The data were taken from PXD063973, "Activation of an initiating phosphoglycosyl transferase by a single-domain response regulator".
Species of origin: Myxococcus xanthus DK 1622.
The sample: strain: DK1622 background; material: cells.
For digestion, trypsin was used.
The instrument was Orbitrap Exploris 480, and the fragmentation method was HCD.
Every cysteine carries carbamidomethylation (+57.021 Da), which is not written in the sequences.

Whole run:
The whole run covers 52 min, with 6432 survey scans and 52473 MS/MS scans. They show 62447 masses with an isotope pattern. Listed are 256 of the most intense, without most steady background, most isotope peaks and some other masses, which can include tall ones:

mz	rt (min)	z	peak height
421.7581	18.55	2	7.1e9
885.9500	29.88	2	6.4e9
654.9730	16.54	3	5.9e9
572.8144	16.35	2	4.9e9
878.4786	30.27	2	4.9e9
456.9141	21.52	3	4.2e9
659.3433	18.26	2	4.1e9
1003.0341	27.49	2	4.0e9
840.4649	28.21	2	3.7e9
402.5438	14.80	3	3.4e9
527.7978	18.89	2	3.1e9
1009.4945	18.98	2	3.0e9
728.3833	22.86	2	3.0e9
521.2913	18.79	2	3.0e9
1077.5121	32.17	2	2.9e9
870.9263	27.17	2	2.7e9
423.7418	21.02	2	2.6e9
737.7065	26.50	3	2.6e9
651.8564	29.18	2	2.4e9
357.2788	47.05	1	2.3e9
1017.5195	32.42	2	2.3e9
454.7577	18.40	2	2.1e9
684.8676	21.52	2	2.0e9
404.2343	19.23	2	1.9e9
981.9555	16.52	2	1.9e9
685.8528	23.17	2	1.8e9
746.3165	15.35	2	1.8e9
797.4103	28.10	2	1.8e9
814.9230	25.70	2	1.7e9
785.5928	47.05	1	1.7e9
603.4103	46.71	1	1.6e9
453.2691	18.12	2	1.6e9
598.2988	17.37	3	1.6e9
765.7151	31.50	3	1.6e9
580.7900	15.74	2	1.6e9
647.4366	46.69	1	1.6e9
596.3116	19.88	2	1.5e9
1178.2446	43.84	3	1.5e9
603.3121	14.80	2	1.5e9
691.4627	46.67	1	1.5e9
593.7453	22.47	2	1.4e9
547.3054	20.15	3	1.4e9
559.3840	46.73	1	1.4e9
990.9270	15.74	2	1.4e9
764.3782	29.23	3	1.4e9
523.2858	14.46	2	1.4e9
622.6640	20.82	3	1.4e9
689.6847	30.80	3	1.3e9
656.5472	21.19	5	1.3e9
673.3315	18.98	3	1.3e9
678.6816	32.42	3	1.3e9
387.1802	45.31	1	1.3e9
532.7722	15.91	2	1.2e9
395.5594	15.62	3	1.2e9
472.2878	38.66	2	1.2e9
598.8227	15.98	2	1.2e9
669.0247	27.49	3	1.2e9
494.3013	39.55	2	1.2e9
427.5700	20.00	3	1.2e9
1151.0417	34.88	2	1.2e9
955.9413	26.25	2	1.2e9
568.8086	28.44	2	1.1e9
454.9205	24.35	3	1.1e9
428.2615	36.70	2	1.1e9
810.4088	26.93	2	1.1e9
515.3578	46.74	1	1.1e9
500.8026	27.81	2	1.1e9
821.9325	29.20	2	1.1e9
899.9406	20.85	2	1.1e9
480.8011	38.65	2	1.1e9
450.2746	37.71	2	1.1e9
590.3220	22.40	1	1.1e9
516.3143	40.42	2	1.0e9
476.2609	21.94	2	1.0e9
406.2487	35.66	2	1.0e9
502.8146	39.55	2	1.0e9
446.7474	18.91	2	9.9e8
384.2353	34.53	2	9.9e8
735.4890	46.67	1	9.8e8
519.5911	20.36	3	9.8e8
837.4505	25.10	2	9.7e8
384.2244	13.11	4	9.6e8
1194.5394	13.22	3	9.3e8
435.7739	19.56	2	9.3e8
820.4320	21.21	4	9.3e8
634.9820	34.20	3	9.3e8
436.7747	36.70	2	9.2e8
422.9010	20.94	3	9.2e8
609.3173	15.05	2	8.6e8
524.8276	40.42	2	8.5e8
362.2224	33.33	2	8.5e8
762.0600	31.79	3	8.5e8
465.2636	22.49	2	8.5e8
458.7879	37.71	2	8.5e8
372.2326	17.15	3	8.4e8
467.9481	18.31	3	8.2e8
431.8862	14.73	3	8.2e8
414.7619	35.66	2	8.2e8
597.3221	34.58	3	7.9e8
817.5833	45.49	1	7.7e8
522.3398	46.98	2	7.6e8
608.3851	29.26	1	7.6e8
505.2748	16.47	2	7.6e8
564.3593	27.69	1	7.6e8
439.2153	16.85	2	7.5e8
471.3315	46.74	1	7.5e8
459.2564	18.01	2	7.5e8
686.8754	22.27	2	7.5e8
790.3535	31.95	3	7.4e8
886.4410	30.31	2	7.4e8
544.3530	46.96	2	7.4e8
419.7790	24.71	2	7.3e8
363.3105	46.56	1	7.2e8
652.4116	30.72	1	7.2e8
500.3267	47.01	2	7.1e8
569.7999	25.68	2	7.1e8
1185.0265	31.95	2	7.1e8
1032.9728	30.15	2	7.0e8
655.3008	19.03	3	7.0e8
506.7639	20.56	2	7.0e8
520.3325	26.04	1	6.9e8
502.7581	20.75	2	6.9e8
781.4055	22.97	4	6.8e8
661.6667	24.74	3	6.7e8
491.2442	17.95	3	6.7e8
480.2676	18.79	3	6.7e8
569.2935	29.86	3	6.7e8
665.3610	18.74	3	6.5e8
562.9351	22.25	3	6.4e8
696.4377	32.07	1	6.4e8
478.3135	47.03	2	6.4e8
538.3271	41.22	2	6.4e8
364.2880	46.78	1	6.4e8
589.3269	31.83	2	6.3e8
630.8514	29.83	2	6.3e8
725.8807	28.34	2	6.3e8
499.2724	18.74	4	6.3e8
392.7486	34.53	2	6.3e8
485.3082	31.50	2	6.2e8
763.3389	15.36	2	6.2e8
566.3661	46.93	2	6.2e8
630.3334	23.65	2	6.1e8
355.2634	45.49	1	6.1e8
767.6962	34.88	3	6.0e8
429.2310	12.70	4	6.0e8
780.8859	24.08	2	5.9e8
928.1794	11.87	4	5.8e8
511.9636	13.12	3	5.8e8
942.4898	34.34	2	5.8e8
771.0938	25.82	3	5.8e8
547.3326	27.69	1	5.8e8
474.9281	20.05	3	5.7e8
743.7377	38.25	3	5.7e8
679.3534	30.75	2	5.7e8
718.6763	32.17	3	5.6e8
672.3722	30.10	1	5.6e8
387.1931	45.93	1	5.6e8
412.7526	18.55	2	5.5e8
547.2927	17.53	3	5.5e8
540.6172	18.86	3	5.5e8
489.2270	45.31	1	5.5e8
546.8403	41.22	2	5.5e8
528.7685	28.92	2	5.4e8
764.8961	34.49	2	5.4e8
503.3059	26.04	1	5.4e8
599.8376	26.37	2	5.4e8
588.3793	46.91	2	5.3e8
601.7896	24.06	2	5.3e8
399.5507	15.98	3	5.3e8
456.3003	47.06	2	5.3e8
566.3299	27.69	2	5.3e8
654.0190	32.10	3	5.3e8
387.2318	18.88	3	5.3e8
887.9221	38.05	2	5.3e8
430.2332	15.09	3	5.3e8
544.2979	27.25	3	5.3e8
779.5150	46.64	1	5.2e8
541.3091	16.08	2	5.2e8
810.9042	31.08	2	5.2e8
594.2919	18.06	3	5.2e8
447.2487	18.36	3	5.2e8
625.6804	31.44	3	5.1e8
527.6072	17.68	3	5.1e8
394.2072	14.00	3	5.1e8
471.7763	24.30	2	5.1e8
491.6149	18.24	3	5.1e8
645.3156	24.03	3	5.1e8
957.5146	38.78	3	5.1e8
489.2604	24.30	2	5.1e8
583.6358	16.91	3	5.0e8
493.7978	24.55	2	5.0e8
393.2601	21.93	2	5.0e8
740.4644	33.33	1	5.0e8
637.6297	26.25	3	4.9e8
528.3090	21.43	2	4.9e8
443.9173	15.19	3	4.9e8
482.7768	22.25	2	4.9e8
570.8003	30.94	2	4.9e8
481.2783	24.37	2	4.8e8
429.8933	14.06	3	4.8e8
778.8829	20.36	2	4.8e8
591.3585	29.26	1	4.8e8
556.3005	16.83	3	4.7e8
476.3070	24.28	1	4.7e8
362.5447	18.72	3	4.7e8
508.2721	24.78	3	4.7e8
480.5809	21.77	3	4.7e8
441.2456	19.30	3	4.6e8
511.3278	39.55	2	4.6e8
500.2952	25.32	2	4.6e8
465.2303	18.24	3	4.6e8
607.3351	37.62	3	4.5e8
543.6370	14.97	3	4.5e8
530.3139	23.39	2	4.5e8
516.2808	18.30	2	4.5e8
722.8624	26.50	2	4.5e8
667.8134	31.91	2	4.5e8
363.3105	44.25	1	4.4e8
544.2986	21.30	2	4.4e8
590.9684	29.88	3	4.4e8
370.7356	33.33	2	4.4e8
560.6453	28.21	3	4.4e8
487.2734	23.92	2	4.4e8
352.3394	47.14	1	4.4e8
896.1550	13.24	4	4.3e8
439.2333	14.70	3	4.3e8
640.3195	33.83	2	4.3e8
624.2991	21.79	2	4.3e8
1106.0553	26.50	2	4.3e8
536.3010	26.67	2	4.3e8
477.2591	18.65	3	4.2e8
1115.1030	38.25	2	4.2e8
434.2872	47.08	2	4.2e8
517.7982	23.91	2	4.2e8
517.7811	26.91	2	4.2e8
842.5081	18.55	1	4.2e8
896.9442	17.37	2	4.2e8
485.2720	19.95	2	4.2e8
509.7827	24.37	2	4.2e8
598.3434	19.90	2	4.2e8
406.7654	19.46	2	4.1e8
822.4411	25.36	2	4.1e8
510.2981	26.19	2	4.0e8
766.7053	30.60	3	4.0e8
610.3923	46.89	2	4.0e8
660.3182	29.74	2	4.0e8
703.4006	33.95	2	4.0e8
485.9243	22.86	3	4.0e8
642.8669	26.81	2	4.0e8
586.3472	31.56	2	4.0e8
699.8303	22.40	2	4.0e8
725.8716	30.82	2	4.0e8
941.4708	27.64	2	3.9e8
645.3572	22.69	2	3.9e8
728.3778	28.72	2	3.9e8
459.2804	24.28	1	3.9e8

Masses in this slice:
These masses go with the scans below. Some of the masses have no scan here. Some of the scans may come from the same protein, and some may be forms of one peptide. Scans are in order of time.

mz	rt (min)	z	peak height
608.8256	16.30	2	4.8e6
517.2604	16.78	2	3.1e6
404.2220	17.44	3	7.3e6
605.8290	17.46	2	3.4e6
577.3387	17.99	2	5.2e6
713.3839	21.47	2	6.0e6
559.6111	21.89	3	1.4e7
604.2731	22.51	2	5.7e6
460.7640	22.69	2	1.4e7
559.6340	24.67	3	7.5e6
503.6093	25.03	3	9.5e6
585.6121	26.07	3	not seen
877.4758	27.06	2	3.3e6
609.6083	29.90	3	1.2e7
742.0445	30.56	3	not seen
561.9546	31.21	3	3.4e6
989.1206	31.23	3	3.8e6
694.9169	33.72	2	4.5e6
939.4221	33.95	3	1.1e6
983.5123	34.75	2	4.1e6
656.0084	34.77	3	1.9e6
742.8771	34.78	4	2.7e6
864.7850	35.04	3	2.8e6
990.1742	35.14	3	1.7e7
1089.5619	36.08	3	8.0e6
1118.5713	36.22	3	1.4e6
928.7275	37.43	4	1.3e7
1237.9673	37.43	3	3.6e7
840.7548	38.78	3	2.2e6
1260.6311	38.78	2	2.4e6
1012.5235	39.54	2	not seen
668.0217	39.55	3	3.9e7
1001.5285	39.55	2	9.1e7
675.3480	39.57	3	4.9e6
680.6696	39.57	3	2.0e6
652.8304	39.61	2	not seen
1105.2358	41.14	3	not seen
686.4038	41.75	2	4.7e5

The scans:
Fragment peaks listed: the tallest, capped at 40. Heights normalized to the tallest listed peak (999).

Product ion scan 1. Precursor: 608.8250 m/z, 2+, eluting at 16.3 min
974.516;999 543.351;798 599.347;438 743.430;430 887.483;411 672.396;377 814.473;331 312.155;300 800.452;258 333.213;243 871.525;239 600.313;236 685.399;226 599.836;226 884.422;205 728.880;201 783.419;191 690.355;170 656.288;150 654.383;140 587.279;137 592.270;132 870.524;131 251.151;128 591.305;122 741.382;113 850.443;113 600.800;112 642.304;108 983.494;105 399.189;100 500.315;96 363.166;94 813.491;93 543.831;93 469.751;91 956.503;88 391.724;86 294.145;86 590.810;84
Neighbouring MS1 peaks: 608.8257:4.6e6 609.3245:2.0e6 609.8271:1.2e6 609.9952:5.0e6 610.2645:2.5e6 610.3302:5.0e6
First choice: ELSSQEPLVSK [99%]
Annotated peaks:
b3-H2O 312.155
y3 333.213
y7-H2O++ 391.724
b4-H2O 399.189
y5 543.351
prec-NH3++ 600.313
y6-H2O 654.383
b6-H2O 656.288
y6 672.396
y7-NH3 783.419
y7 800.452
y8 887.483
y9-H2O 956.503
y9 974.516

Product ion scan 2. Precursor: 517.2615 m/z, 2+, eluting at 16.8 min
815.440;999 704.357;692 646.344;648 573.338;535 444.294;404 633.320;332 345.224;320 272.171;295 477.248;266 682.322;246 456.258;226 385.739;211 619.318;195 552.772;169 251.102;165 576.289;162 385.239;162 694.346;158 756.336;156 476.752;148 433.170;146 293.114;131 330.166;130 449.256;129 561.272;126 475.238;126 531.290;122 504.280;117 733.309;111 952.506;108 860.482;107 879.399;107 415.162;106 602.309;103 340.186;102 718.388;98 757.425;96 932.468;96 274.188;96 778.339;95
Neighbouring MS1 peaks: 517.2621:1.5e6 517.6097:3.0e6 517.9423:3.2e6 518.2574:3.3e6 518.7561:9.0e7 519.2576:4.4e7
First choice: TDIAEEVTR [80%]
Annotated peaks:
b3 330.166
y4 504.280
y5 633.320
y6 704.357
y8 932.468
Probably co-isolated: MKPEIHPVYPPSR/3 at m/z 517.61, with y4 456.258, y5 619.318, y6 718.388, y7 815.440, y8 952.506

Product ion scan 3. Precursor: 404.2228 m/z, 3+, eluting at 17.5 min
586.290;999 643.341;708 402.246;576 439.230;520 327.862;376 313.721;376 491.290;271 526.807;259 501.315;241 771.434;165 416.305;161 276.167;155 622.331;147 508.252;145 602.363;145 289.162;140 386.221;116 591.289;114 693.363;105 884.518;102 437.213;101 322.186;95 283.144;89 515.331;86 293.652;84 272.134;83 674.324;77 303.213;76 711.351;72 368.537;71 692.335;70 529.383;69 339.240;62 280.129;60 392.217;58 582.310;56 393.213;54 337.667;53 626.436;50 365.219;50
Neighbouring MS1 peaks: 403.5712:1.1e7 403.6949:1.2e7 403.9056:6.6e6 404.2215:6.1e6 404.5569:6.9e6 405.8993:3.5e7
First choice: AHLDATTVLNR [99%]
Annotated peaks:
y2-NH3 272.134
y2 289.162
b3 322.186
y3 402.246
b4 437.213
y4 501.315
b5 508.252
b6-H2O 591.289
y5 602.363
b7-H2O 692.335

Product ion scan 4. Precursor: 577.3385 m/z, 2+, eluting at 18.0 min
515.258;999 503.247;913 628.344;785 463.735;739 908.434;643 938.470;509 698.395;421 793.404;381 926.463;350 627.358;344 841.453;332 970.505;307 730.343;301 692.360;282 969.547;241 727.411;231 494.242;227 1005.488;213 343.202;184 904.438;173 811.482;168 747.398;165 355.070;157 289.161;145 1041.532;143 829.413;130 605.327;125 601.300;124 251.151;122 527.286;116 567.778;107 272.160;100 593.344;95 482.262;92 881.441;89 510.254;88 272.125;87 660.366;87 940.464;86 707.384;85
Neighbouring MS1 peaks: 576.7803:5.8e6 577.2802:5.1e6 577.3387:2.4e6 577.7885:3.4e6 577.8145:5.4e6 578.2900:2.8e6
First choice: IASALAGQVPAR [90%]
Annotated peaks:
b3 272.160
b4 343.202
y6 627.358
y7 698.395
y10 969.547
Probably co-isolated: LAENVLPENR/2 at m/z 577.81, with y2 289.161, y4 515.258, b5 527.286, y5 628.344, y6 727.411, y7 841.453, y9 1041.532

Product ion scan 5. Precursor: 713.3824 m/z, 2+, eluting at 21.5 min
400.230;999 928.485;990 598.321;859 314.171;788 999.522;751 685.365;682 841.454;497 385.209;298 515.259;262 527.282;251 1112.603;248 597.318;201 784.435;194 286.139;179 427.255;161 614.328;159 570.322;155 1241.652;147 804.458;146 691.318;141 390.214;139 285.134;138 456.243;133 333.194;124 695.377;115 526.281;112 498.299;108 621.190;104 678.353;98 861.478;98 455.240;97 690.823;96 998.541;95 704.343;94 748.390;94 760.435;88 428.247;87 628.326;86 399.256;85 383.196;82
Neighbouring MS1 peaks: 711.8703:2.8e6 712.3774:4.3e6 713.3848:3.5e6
First choice: IAELASGVAVDPQR [90%]
Annotated peaks:
int. AVD 286.139
b3 314.171
int. AVDP 383.196
int. AELA 385.209
y3 400.230
b4 427.255
b5 498.299
y4 515.259
y5 614.328
y6 685.365
y7 784.435
y8 841.454
y9 928.485
y10 999.522
y11 1112.603
y12 1241.652

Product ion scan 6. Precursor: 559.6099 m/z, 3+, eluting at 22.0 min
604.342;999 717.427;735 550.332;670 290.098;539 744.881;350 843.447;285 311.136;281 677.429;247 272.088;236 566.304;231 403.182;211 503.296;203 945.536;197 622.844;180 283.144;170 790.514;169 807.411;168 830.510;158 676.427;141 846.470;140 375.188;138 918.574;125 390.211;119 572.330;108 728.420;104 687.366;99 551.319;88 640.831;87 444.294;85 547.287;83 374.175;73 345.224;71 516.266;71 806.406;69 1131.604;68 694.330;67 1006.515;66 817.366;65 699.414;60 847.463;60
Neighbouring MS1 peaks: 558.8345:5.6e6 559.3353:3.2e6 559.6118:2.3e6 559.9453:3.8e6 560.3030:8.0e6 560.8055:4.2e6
First choice: GMDELSEDDKLVVAR [90%]
Annotated peaks:
y3 345.224
y4 444.294
y10++ 566.304
y11++ 622.844
y12++ 687.366
y13++ 744.881
y10 1131.604

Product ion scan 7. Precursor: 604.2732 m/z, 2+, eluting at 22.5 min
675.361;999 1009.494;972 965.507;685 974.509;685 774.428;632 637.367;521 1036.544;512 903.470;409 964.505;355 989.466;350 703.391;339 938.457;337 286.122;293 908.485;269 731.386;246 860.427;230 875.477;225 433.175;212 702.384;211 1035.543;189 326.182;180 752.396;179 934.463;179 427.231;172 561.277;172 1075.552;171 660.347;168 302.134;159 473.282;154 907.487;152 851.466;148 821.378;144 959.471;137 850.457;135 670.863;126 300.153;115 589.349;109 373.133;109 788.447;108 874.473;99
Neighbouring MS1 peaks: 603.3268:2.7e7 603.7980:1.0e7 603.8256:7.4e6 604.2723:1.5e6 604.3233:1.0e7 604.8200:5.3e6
First choice: SMEEAVEWAR [90%]
Annotated peaks:
y4 561.277
y5 660.347
y6 731.386
y7 860.427
y8 989.466

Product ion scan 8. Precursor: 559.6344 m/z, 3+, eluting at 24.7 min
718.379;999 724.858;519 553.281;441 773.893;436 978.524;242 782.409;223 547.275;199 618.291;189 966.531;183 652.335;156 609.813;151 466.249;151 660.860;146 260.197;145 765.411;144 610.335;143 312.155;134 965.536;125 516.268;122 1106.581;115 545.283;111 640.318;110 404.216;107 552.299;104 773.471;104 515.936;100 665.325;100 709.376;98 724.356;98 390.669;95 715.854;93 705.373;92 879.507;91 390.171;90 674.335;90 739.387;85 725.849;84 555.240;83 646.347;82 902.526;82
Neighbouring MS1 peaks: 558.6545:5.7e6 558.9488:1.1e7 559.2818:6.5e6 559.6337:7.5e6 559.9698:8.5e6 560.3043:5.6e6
First choice: LQDTIQGFKEIAEGK [99%]
Annotated peaks:
y4 404.216
y10-NH3++ 545.283
y11++ 610.335
y6 646.347
y12++ 660.860
y13-H2O++ 709.376
y13++ 718.379
y14-NH3++ 773.893
y14++ 782.409
y9 978.524
y10 1106.581

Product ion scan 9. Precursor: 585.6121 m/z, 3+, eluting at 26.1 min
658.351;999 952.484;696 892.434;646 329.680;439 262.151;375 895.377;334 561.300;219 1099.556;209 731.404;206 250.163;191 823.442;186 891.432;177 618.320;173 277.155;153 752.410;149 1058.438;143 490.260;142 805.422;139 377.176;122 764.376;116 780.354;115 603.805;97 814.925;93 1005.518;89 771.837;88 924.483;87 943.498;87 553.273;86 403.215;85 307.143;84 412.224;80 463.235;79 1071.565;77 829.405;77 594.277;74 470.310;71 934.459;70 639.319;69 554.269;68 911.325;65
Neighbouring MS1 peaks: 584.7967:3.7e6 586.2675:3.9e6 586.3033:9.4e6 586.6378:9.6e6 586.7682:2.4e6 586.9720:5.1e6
First choice: NTDGSTDYGILQIN(deam)SR [90%]
Annotated peaks:
y2 262.151
y3 377.176
y4 490.260
y5 618.320
y6 731.404

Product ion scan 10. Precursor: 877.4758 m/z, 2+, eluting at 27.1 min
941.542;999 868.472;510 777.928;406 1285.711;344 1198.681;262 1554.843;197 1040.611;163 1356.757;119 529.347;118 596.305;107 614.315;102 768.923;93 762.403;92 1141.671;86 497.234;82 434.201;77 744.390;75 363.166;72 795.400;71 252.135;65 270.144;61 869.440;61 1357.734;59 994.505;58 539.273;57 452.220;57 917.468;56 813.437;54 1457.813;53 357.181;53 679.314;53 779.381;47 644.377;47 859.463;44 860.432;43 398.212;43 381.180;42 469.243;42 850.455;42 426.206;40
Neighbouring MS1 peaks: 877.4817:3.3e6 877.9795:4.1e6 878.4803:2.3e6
First choice: QAPTASGTVPTVDLGLAR [99%]
Annotated peaks:
int. APT-H2O 252.135
int. APT 270.144
b4-NH3 381.180
b5-NH3 452.220
b5 469.243
y5 529.347
y6 644.377
y16-H2O++ 768.923
y16++ 777.928
b9-H2O 795.400
y17++ 813.437
prec-H2O++ 868.472
y9 941.542
y10 1040.611
y11 1141.671
y12 1198.681
y13 1285.711
y14 1356.757
y15 1457.813
y16 1554.843

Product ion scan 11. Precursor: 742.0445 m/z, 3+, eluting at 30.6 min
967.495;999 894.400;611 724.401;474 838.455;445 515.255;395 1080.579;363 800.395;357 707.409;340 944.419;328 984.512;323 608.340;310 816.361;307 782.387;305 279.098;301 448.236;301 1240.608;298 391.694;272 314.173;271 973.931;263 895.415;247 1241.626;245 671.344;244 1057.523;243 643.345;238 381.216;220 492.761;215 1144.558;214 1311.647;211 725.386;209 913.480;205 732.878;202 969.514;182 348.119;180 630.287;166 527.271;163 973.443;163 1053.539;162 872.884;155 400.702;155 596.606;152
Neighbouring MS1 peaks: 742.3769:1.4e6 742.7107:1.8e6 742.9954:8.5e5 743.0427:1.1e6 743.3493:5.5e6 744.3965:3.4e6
First choice: AGNKGAEATLACIEMVNLYAK [90%]
Annotated peaks:
y3 381.216
b9-H2O++ 391.694
b9++ 400.702
b10-H2O++ 448.236
b11++ 492.761
y5 608.340
y6 707.409
b9-H2O 782.387
b9 800.395
y7 838.455
b10 913.480
y8 967.495
b11 984.512
y9 1080.579
b12 1144.558
y10 1240.608
y11 1311.647

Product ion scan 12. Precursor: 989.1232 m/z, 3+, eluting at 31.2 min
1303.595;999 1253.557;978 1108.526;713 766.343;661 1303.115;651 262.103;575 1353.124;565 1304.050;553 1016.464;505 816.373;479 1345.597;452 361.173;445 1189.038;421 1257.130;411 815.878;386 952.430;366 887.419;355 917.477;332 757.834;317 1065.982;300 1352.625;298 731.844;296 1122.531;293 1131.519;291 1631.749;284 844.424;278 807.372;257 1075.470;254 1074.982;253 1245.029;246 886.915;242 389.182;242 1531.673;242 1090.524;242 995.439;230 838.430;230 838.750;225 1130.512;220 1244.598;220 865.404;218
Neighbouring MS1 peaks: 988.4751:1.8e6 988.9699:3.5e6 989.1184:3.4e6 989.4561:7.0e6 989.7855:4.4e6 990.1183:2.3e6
First choice: EIAEGKHDDIPEGAFYMTGSIDEVVEN [90%]
Annotated peaks:
y2 262.103
y3 361.173
b14++ 731.844
b16++ 886.915
b16++ isotope 887.419
b17++ 952.430
b9 995.439
b20-H2O++ 1065.982
b20++ 1074.982
b10-H2O 1090.524
b10 1108.526
b21++ 1131.519
b22++ 1189.038
b23++ 1253.557
b25++ 1352.625
b25++ isotope 1353.124

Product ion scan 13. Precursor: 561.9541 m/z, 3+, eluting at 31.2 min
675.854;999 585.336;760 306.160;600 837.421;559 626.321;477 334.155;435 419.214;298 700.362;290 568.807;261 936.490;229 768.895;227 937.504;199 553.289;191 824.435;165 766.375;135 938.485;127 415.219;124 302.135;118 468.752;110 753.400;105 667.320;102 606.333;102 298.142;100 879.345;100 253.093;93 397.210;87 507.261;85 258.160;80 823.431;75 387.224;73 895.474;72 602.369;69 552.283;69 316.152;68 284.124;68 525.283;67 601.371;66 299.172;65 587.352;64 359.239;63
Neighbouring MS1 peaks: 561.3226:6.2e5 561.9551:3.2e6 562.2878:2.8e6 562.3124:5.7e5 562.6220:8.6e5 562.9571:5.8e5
First choice: FWVDSLVHDPEALR [99%]
Annotated peaks:
int. HD 253.093
int. VDS-H2O 284.124
int. PEA 298.142
int. VDS 302.135
a2 306.160
int. DSL 316.152
b2 334.155
y3 359.239
int. VDSL 415.219
y7++ 419.214
y8++ 468.752
y10++ 568.807
y5 585.336
y11++ 626.321
y12++ 675.854
y6 700.362
y13++ 768.895
y7 837.421
y8 936.490
Probably co-isolated: ALNAFANVFR/2 at m/z 561.80, with b3 299.172, y5 606.333, y6 753.400, y8 938.485

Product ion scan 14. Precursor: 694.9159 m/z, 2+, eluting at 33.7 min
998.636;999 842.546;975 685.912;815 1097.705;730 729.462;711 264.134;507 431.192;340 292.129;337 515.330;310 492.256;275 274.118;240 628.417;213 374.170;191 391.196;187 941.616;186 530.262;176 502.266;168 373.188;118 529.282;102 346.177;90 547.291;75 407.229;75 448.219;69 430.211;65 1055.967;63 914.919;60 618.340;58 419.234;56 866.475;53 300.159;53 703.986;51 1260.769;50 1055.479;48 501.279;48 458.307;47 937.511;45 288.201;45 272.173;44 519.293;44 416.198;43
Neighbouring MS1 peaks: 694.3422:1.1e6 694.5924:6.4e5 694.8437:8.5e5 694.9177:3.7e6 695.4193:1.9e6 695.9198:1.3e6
First choice: QYVGVITLGAVIR [99%]
Annotated peaks:
a2 264.134
b2-H2O 274.118
y2 288.201
b2 292.129
b3-H2O 373.188
b3-NH3 374.170
b3 391.196
b4-H2O 430.211
b4-NH3 431.192
b4 448.219
y4 458.307
y5 515.330
a5 519.293
b5-H2O 529.282
b5-NH3 530.262
b5 547.291
y6 628.417
prec-H2O++ 685.912
y7 729.462
y8 842.546
y9 941.616
y10 998.636
y11 1097.705
y12 1260.769

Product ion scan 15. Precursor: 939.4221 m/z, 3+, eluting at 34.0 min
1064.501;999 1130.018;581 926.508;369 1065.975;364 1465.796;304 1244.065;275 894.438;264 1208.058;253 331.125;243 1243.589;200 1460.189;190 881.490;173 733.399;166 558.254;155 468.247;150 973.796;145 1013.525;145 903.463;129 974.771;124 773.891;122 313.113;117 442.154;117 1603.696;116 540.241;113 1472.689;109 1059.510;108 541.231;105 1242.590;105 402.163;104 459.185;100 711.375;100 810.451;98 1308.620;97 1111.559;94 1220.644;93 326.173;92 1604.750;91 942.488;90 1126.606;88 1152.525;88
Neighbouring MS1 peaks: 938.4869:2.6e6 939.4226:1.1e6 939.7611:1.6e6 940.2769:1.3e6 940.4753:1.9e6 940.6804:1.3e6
First choice: NSEAGVMPGEQLMTEMGKYNEELMK [90%]
Annotated peaks:
b3-H2O 313.113
b3 331.125
b4 402.163
b5-NH3 442.154
b5 459.185
b6-H2O 540.241
b6-NH3 541.231
b6 558.254
y18++ 1064.501
y9 1111.559
y19++ 1130.018
y21++ 1208.058
y10 1242.590
y22++ 1243.589
y12 1472.689

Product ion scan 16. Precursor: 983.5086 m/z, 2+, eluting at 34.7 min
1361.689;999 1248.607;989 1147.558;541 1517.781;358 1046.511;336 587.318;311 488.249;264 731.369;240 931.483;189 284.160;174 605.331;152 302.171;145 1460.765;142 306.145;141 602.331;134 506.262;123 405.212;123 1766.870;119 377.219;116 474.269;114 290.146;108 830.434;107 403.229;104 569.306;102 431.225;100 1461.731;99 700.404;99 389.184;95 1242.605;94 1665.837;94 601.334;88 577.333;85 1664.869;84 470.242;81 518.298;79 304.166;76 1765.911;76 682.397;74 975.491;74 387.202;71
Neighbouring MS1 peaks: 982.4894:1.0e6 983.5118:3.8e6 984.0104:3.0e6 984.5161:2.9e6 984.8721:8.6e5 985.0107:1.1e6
First choice: TVTFGVLTTDTVEQAIDR [99%]
Annotated peaks:
b3-H2O 284.160
y2 290.146
b3 302.171
int. FGV 304.166
int. TFG 306.145
y3 403.229
int. VTFG 405.212
b4-H2O 431.225
y4 474.269
b5-H2O 488.249
b5 506.262
a6 577.333
b6-H2O 587.318
y5 602.331
b6 605.331
b7-H2O 700.404
y6 731.369
y7 830.434
y8 931.483
y9 1046.511
y10 1147.558
y11 1248.607
y12 1361.689
y13 1460.765
y14 1517.781
y16 1765.911

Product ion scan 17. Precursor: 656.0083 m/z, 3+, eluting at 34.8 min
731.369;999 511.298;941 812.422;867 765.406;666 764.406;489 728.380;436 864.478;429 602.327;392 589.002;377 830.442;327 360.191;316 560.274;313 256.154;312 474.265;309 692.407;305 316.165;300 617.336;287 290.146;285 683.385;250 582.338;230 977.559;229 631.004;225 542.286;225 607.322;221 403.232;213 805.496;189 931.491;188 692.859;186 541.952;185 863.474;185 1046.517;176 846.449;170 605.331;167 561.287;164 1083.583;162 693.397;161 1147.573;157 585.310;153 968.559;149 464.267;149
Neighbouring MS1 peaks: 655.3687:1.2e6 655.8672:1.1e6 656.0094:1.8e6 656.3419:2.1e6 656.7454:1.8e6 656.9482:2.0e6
The same neutral mass as scan 16, in a different charge state and at about the same time. Recurring here: scan 16's y3, y4, y5, y6, y7, y8, y9 and y10.
First choice: TVTFGVLTTDTVEQAIDR [99%]
Annotated peaks:
y2 290.146
y3 403.232
y4 474.265
y5-NH3 585.310
y5 602.327
b6 605.331
y6 731.369
y7-H2O 812.422
y7 830.442
y8 931.491
y9 1046.517
y10 1147.573
Probably co-isolated: AGVDYIALSFVR/2 at m/z 655.86, with y6 692.407, y7 805.496, y8 968.559, y9 1083.583

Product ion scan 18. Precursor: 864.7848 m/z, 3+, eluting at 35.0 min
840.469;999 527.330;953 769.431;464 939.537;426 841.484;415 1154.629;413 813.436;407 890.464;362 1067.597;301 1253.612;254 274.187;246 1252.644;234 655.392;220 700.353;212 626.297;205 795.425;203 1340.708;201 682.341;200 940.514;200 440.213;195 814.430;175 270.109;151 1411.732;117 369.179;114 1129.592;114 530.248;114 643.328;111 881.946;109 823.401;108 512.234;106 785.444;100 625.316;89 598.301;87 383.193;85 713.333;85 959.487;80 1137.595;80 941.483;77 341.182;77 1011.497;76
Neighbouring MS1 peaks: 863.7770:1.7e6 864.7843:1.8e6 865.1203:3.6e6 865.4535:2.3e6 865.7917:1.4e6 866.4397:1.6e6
First choice: ELASELGLPGDVAWSQVANQPGVVR [99%]
Annotated peaks:
int. PGD 270.109
y2 274.187
int. PGDV 369.179
b4-H2O 383.193
int. PGDVA 440.213
b5-H2O 512.234
y5 527.330
b5 530.248
b6-H2O 625.316
int. PGDVAW 626.297
b6 643.328
y6 655.392
b7-H2O 682.341
b7 700.353
y7 769.431
a8 785.444
b8-H2O 795.425
b8 813.436
y8 840.469
y17-NH3++ 881.946
y17++ 890.464
y9 939.537
y10 1067.597
y11-NH3 1137.595
y11 1154.629
b13 1252.644
y12 1340.708

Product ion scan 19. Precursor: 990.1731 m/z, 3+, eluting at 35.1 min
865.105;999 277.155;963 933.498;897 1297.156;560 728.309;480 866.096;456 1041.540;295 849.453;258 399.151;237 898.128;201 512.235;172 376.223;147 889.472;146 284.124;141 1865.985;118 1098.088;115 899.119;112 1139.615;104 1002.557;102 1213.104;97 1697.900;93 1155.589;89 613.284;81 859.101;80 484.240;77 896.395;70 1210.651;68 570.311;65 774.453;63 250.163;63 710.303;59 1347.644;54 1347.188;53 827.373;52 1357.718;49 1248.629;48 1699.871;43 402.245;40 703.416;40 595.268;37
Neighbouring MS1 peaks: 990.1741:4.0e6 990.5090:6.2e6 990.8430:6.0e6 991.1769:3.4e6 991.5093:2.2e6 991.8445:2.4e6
First choice: IYVPADDLTDPAPATAFAHLDATTVLNR [99%]
Annotated peaks:
b2 277.155
int. PAD 284.124
b3 376.223
int. PADD 399.151
y3 402.245
int. PADDL 512.235
y10++ 570.311
int. PADDLT 613.284
y6 703.416
y7 774.453
y16++ 849.453
y25+++ 865.105
y8 889.472
y26+++ 898.128
y18++ 933.498
y9 1002.557
y20++ 1041.540
y10 1139.615
y22++ 1155.589
y11 1210.651
y23++ 1213.104
y24++ 1248.629
y25++ 1297.156
y12 1357.718
y16 1697.900
y18 1865.985

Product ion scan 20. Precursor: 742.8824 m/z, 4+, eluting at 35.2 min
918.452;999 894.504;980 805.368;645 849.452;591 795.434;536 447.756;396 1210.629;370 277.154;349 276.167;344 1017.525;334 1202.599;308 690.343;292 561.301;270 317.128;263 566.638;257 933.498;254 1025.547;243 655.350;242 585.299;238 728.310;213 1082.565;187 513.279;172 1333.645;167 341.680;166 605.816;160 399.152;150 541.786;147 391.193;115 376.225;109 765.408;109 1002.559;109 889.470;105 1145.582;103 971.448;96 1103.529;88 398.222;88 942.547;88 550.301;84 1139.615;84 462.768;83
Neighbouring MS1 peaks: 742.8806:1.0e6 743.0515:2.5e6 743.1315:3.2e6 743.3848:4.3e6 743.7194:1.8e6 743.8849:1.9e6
Same neutral mass as scan 19, in a different charge state and at about the same time. The peaks in common include that scan's b2, b3, y8, y9, y10, y16++ and y18++.
First choice: IYVPADDLTDPAPATAFAHLDATTVLNR [90%]
Annotated peaks:
b2 277.154
b3 376.225
int. PADD 399.152
y10-H2O++ 561.301
y16+++ 566.638
y14++ 765.408
y16++ 849.452
y8 889.470
y18++ 933.498
y9 1002.559
b10 1103.529
y10 1139.615

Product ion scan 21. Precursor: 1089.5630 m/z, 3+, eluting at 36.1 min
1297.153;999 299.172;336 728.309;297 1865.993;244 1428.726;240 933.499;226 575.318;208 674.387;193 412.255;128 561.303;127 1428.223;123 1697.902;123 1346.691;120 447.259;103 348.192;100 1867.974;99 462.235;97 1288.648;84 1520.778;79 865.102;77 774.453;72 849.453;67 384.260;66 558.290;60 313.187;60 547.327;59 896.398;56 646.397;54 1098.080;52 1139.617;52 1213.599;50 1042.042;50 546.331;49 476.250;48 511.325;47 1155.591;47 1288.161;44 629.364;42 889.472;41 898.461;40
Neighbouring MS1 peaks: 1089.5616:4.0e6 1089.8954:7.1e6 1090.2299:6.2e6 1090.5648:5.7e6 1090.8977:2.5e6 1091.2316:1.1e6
Compared with scan 20, the neutral mass is about 298.17 Da heavier. The peaks in common include that scan's y8, y10, y16++ and y18++. Moved by the same mass: scan 20's b2 to 575.318 (b5 here), b3 to 674.387 (b6 here).
First choice: VQAIYVPADDLTDPAPATAFAHLDATTVLNR [90%]
Annotated peaks:
b3 299.172
int. QAI 313.187
int. AIY 348.192
a4 384.260
b4 412.255
int. AIYV 447.259
int. QAIY 476.250
a5 547.327
b5-NH3 558.290
y10-H2O++ 561.303
b5 575.318
a6 646.397
b6 674.387
y7 774.453
y16++ 849.453
y8 889.472
y18++ 933.499
y21++ 1098.080
y10 1139.617
y22++ 1155.591
y25-NH3++ 1288.648
y25++ 1297.153
y26++ 1346.691
y27++ 1428.223
y27++ isotope 1428.726
y16 1697.902
y18 1865.993

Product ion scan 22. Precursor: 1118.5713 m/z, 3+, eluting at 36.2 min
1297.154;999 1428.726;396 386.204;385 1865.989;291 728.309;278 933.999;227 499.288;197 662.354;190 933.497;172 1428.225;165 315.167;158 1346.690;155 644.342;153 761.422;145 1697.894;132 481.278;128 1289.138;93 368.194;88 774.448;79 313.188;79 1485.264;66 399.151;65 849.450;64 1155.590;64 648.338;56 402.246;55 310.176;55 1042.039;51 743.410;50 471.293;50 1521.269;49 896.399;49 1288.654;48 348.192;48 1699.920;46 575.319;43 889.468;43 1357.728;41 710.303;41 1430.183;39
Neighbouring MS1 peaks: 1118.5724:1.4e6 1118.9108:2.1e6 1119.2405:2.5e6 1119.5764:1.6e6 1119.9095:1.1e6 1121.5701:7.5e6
Against scan 21, this peptide measures about 87.02 Da heavier. The peaks in common include scan 21's y16, y16++, y18, y18++, y22++, y25++, y26++ and y27++. Moved by the same mass: scan 21's b3 to 386.204 (b4 here), b4 to 499.288 (b5 here), b5 to 662.354 (b6 here), b6 to 761.422 (b7 here).
First choice: SVQAIYVPADDLTDPAPATAFAHLDATTVLNR [90%]
Annotated peaks:
int. QAI 313.188
b3 315.167
int. AIY 348.192
b4-H2O 368.194
b4 386.204
int. PADD 399.151
y3 402.246
a5 471.293
b5-H2O 481.278
b5 499.288
b6-H2O 644.342
b6 662.354
b7-H2O 743.410
b7 761.422
y7 774.448
y16++ 849.450
y8 889.468
y18++ 933.497
y18++ isotope 933.999
y22++ 1155.590
y25-NH3++ 1288.654
y25++ 1297.154
y26++ 1346.690
y12 1357.728
y27++ 1428.225
y27++ isotope 1428.726
y16 1697.894
y18 1865.989

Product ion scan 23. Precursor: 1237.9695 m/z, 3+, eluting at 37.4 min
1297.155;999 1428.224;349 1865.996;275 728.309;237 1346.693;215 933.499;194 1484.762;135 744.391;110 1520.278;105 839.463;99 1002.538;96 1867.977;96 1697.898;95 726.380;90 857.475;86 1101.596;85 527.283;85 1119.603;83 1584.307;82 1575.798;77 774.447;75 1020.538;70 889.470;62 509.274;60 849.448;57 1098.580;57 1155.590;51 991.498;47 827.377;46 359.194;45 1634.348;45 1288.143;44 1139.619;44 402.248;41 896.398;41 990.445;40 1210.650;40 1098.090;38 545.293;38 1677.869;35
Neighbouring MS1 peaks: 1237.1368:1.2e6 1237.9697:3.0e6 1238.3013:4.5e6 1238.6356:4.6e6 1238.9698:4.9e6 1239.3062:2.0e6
Relative to scan 22, the neutral mass is about 358.19 Da heavier. The peaks in common include that scan's y16, y16++, y18, y18++, y22++, y25++, y26++ and y27++. Moved by the same mass: that scan's b4 to 744.391 (b8 here), b5 to 857.475 (b9 here), b6 to 1020.538 (b10 here), b7 to 1119.603 (b11 here).
First choice: GSITSVQAIYVPADDLTDPAPATAFAHLDATTVLNR [90%]
Annotated peaks:
b4 359.194
y3 402.248
int. PAPATA 509.274
b6-H2O 527.283
b6 545.293
b8-H2O 726.380
b8 744.391
y7 774.447
b9-H2O 839.463
y16++ 849.448
b9 857.475
y8 889.470
y18++ 933.499
b10 1020.538
y21++ 1098.090
b11-H2O 1101.596
b11 1119.603
y10 1139.619
y22++ 1155.590
y11 1210.650
y25-H2O++ 1288.143
y25++ 1297.155
y26++ 1346.693
y27++ 1428.224
y28++ 1484.762
y29++ 1520.278
y30-NH3++ 1575.798
y30++ 1584.307
y16 1697.898
y18 1865.996

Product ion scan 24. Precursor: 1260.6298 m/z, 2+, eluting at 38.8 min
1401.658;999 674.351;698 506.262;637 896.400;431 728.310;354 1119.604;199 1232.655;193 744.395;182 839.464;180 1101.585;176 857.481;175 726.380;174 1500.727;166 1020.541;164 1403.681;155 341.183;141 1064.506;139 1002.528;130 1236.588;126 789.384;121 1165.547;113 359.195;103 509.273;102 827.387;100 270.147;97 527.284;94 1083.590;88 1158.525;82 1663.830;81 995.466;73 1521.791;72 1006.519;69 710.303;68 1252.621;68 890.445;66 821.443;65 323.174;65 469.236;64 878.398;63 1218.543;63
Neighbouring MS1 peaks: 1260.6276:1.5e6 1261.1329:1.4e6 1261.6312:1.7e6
Relative to scan 23, this peptide measures about 1191.64 Da lighter. The peaks in common include that scan's b4, b8, b9, b10 and b11. Shifted by that mass: scan 23's y16 to 506.262 (y5 here), y18 to 674.351 (y7 here).
First choice: GSITSVQAIYVPADDLTDPAPATAF [90%]
Annotated peaks:
int. PAT 270.147
b4-H2O 341.183
b4 359.195
y5 506.262
int. PAPATA 509.273
b6-H2O 527.284
y7 674.351
b8-H2O 726.380
b8 744.395
y8 789.384
b9-H2O 839.464
b9 857.481
b10-H2O 1002.528
b10 1020.541
b11-H2O 1101.585
b11 1119.604
y14 1401.658
y15 1500.727

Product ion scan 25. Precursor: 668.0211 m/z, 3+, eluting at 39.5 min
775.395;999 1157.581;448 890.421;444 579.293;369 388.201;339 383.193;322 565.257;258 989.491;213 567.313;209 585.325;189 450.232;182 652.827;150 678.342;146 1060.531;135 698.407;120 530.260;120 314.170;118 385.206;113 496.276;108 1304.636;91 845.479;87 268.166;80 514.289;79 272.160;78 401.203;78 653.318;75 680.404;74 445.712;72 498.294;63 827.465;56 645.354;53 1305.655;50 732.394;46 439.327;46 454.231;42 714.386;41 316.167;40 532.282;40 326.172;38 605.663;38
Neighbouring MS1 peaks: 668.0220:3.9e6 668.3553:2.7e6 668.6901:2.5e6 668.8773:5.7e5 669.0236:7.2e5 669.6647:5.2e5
First choice: SIAELAIFPAVDPLDSTSR [99%]
Annotated peaks:
int. PAV 268.166
b3 272.160
int. IAE 314.170
int. FPA 316.167
int. DPL 326.172
b4-H2O 383.193
int. AELA 385.206
y7++ 388.201
b4 401.203
y8++ 445.712
y4 450.232
b5-H2O 496.276
b5 514.289
y5 565.257
b6-H2O 567.313
y11++ 579.293
b6 585.325
y12++ 652.827
y6 678.342
b7-H2O 680.404
b7 698.407
y7 775.395
b8-H2O 827.465
b8 845.479
y8 890.421
y9 989.491
y10 1060.531
y11 1157.581
y12 1304.636

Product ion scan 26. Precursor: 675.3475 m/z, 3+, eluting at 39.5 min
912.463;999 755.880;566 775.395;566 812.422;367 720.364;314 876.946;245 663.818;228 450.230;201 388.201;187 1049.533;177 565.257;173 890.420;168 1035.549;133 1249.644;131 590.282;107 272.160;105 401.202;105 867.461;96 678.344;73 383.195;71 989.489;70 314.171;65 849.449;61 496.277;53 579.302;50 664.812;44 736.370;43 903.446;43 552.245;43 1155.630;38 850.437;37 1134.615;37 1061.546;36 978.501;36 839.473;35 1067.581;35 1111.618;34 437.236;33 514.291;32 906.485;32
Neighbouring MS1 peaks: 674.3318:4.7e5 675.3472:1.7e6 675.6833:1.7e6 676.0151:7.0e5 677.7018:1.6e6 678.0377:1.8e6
First choice: unknown

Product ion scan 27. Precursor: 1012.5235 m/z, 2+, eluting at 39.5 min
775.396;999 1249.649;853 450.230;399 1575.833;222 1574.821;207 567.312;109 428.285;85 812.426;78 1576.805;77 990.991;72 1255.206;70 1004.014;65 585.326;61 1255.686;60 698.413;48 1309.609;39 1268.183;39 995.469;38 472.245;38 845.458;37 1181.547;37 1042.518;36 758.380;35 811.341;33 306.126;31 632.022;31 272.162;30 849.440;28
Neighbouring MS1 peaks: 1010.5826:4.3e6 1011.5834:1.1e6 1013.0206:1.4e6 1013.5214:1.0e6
First choice: SIAELAIFPAVDPLDSTSR with a sodium ion in place of a proton (+21.982 Da) (unlocalised) [40%]
Annotated peaks:
b3 272.162
y4 450.230
b6-H2O 567.312
b6 585.326
b7 698.413
y7-NH3 758.380
y7 775.396
y15++ 812.426
prec-NH3++ 1004.014
b12 1249.649
y12-NH3 1309.609
b15 1574.821
b15 isotope 1575.833

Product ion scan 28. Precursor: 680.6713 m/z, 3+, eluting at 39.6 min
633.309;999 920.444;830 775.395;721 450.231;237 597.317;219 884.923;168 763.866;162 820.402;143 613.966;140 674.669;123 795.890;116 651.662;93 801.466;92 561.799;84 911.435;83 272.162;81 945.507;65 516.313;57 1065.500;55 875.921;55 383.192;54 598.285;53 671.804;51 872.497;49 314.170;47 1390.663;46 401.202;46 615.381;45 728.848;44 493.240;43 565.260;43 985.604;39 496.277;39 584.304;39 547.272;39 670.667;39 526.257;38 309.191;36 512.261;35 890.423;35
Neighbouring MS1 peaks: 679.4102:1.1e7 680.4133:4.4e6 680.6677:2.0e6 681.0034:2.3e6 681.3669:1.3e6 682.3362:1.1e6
First choice: SIAELAIFPAVDPLDSTSR, carrying a calcium ion in place of two protons (+37.947 Da) at an undetermined site [40%]
Annotated peaks:
b3 272.162
int. IAE 314.170
b4-H2O 383.192
b4 401.202
y4 450.231
b5-H2O 496.277
y5 565.260
y17+++ 613.966
y18+++ 651.662
y12++ 671.804
prec-H2O+++ 674.669
y14++ 763.866
y7 775.395
y15++ 820.402
y16-H2O++ 875.921
y16++ 884.923
y17-H2O++ 911.435
y17++ 920.444

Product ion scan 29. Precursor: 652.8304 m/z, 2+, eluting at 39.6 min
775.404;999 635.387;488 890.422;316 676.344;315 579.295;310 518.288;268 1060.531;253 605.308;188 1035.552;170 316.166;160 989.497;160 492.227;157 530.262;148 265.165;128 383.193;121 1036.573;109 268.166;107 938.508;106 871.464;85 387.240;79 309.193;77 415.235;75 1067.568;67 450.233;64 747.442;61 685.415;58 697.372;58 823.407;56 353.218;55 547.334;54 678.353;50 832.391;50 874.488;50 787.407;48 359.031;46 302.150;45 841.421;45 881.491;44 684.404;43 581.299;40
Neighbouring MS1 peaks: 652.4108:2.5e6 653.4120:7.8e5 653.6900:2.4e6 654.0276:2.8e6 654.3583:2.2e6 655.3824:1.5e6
Compared with scan 25, this peptide measures about 697.40 Da lighter. Shared peaks include that scan's y4, y7, y8, y9, y10 and y11++.
First choice: FPAVDPLDSTSR [99%]
Annotated peaks:
int. PAV 268.166
b3 316.166
int. PAVD 383.193
a4 387.240
b4 415.235
y4 450.233
b5 530.262
y11++ 579.295
y7 775.404
y8 890.422
y9 989.497
y10 1060.531

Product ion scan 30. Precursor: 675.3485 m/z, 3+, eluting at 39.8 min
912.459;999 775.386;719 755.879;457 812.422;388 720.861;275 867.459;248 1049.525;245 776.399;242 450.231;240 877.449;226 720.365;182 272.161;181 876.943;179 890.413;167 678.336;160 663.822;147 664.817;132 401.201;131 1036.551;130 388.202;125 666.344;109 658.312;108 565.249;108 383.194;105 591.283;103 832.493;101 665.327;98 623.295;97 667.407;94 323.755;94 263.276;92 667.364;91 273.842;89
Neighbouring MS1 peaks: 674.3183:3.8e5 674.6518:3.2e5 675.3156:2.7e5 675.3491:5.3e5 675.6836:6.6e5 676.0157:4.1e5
First choice: no reliable match

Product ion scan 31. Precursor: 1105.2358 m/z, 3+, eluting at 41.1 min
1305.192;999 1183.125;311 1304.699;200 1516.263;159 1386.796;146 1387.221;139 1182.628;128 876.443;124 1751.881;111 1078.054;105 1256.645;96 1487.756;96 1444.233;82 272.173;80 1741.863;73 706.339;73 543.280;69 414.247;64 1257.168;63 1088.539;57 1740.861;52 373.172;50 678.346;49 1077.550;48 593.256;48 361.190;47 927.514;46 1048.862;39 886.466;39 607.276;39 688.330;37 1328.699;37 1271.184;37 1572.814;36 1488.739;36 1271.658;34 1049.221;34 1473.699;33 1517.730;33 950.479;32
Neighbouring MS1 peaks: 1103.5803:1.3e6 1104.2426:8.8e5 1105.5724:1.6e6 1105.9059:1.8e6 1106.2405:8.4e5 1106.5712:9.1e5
First choice: VALGSDYPFPLGEDRPGTLIESLTELEPAAR [60%]
Annotated peaks:
int. LGSD 373.172
y4 414.247
b6 543.280
a7 678.346
b7-H2O 688.330
b7 706.339
y8 886.466
b9 950.479
y20++ 1077.550
y20++ isotope 1078.054
y22++ 1182.628
y22++ isotope 1183.125
b24-NH3++ 1256.645
y24++ 1304.699
y12 1328.699

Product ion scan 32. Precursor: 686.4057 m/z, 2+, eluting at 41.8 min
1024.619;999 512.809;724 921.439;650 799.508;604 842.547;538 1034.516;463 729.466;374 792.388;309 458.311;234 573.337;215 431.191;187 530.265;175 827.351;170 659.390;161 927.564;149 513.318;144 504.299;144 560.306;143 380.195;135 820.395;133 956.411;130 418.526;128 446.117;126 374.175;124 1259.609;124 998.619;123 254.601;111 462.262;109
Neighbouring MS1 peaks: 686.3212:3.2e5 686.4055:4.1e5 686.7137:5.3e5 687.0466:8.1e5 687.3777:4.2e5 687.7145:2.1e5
Compared with scan 14, the neutral mass is about 17.02 Da lighter. The peaks in common include that scan's y4, y7, y8 and y10. Moved by the same mass: scan 14's b3 to 374.175, b4 to 431.191, b5 to 530.265.
First choice: (pyro)-QYVGVITLGAVIR [90%]
Annotated peaks:
b3 374.175
b4 431.191
y4 458.311
b5 530.265
y7 729.466
y8 842.547
y10 998.619

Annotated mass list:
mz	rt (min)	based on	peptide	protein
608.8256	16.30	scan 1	ELSSQEPLVSK	YicC family protein (Q1D3A5)
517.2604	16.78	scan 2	TDIAEEVTR (uncertain)	YicC family protein (Q1D3A5), if the peptide is right
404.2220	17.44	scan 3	AHLDATTVLNR	atpD
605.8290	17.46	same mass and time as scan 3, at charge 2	AHLDATTVLNR	atpD
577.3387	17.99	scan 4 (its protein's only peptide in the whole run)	IASALAGQVPAR	ActC (Q1D7F7) (rests on one peptide)
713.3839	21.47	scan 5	IAELASGVAVDPQR	YicC family protein (Q1D3A5)
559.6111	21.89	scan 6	GMDELSEDDKLVVAR	atpD
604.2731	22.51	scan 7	SMEEAVEWAR	DGPF domain protein (Q1CY90)
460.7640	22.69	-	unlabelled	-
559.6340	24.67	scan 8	LQDTIQGFKEIAEGK	atpD
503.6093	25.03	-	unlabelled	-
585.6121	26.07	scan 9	NTDGSTDYGILQIN(deam)SR	LYZ of Gallus gallus, a contaminant
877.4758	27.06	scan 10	QAPTASGTVPTVDLGLAR	YicC family protein (Q1D3A5)
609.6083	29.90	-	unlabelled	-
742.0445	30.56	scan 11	AGNKGAEATLACIEMVNLYAK	ribH
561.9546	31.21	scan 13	FWVDSLVHDPEALR	2-amino-3-carboxymuconate-6-semialdehyde decarboxylase (Q1DDU4)
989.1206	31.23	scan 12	EIAEGKHDDIPEGAFYMTGSIDEVVEN	atpD
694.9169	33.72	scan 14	QYVGVITLGAVIR	ribH
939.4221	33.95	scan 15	NSEAGVMPGEQLMTEMGKYNEELMK	DGPF domain protein (Q1CY90)
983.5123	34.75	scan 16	TVTFGVLTTDTVEQAIDR	ribH
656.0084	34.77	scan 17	TVTFGVLTTDTVEQAIDR	ribH
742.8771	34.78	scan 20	IYVPADDLTDPAPATAFAHLDATTVLNR	atpD
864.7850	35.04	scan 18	ELASELGLPGDVAWSQVANQPGVVR	YicC family protein (Q1D3A5)
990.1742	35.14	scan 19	IYVPADDLTDPAPATAFAHLDATTVLNR	atpD
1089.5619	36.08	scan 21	VQAIYVPADDLTDPAPATAFAHLDATTVLNR	atpD
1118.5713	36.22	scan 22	SVQAIYVPADDLTDPAPATAFAHLDATTVLNR	atpD
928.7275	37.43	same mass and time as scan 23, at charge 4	GSITSVQAIYVPADDLTDPAPATAFAHLDATTVLNR	atpD
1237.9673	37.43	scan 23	GSITSVQAIYVPADDLTDPAPATAFAHLDATTVLNR	atpD
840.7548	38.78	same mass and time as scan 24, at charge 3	GSITSVQAIYVPADDLTDPAPATAF	atpD
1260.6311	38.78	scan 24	GSITSVQAIYVPADDLTDPAPATAF	atpD
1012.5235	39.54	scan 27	SIAELAIFPAVDPLDSTSR, carrying a sodium ion in place of a proton (+21.982 Da) at an undetermined site (only a guess)	atpD, if the peptide is right
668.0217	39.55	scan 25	SIAELAIFPAVDPLDSTSR	atpD
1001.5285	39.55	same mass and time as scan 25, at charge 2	SIAELAIFPAVDPLDSTSR	atpD
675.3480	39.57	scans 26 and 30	unlabelled	-
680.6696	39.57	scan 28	SIAELAIFPAVDPLDSTSR and a calcium ion in place of two protons (+37.947 Da), position not fixed by the fragments (only a guess)	atpD, if the peptide is right
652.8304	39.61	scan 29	FPAVDPLDSTSR	atpD
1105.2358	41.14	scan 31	VALGSDYPFPLGEDRPGTLIESLTELEPAAR (uncertain)	2-amino-3-carboxymuconate-6-semialdehyde decarboxylase (Q1DDU4), if the peptide is right
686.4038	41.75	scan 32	(pyro)-QYVGVITLGAVIR	ribH

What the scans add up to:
- Scans 1, 5, 10 and 18: 4 peptides of YicC family protein (MXAN_4706, Q1D3A5). These scans cover residues 41-51, 69-86, 94-118 and 192-205 of its 292 residues. Scan 2 may belong here too.
- Scans 3, 6, 8, 12, 19, 20, 21, 22, 23, 24, 25 and 29: 11 peptides of ATP synthase subunit beta (atpD, Q1CX36). These scans cover residues 307-361, 397-411 and 439-474 of its 481 residues. Scans 27 and 28 may belong here too.
- Scans 7 and 15: 2 peptides of DGPF domain protein (MXAN_6510, Q1CY90). These scans cover residues 12-36 and 86-95 of its 144 residues.
- Scans 11, 14, 16, 17 and 32: 3 peptides of 6,7-dimethyl-8-ribityllumazine synthase (ribH, Q1D349). These scans cover residues 72-84, 116-133 and 138-158 of its 167 residues.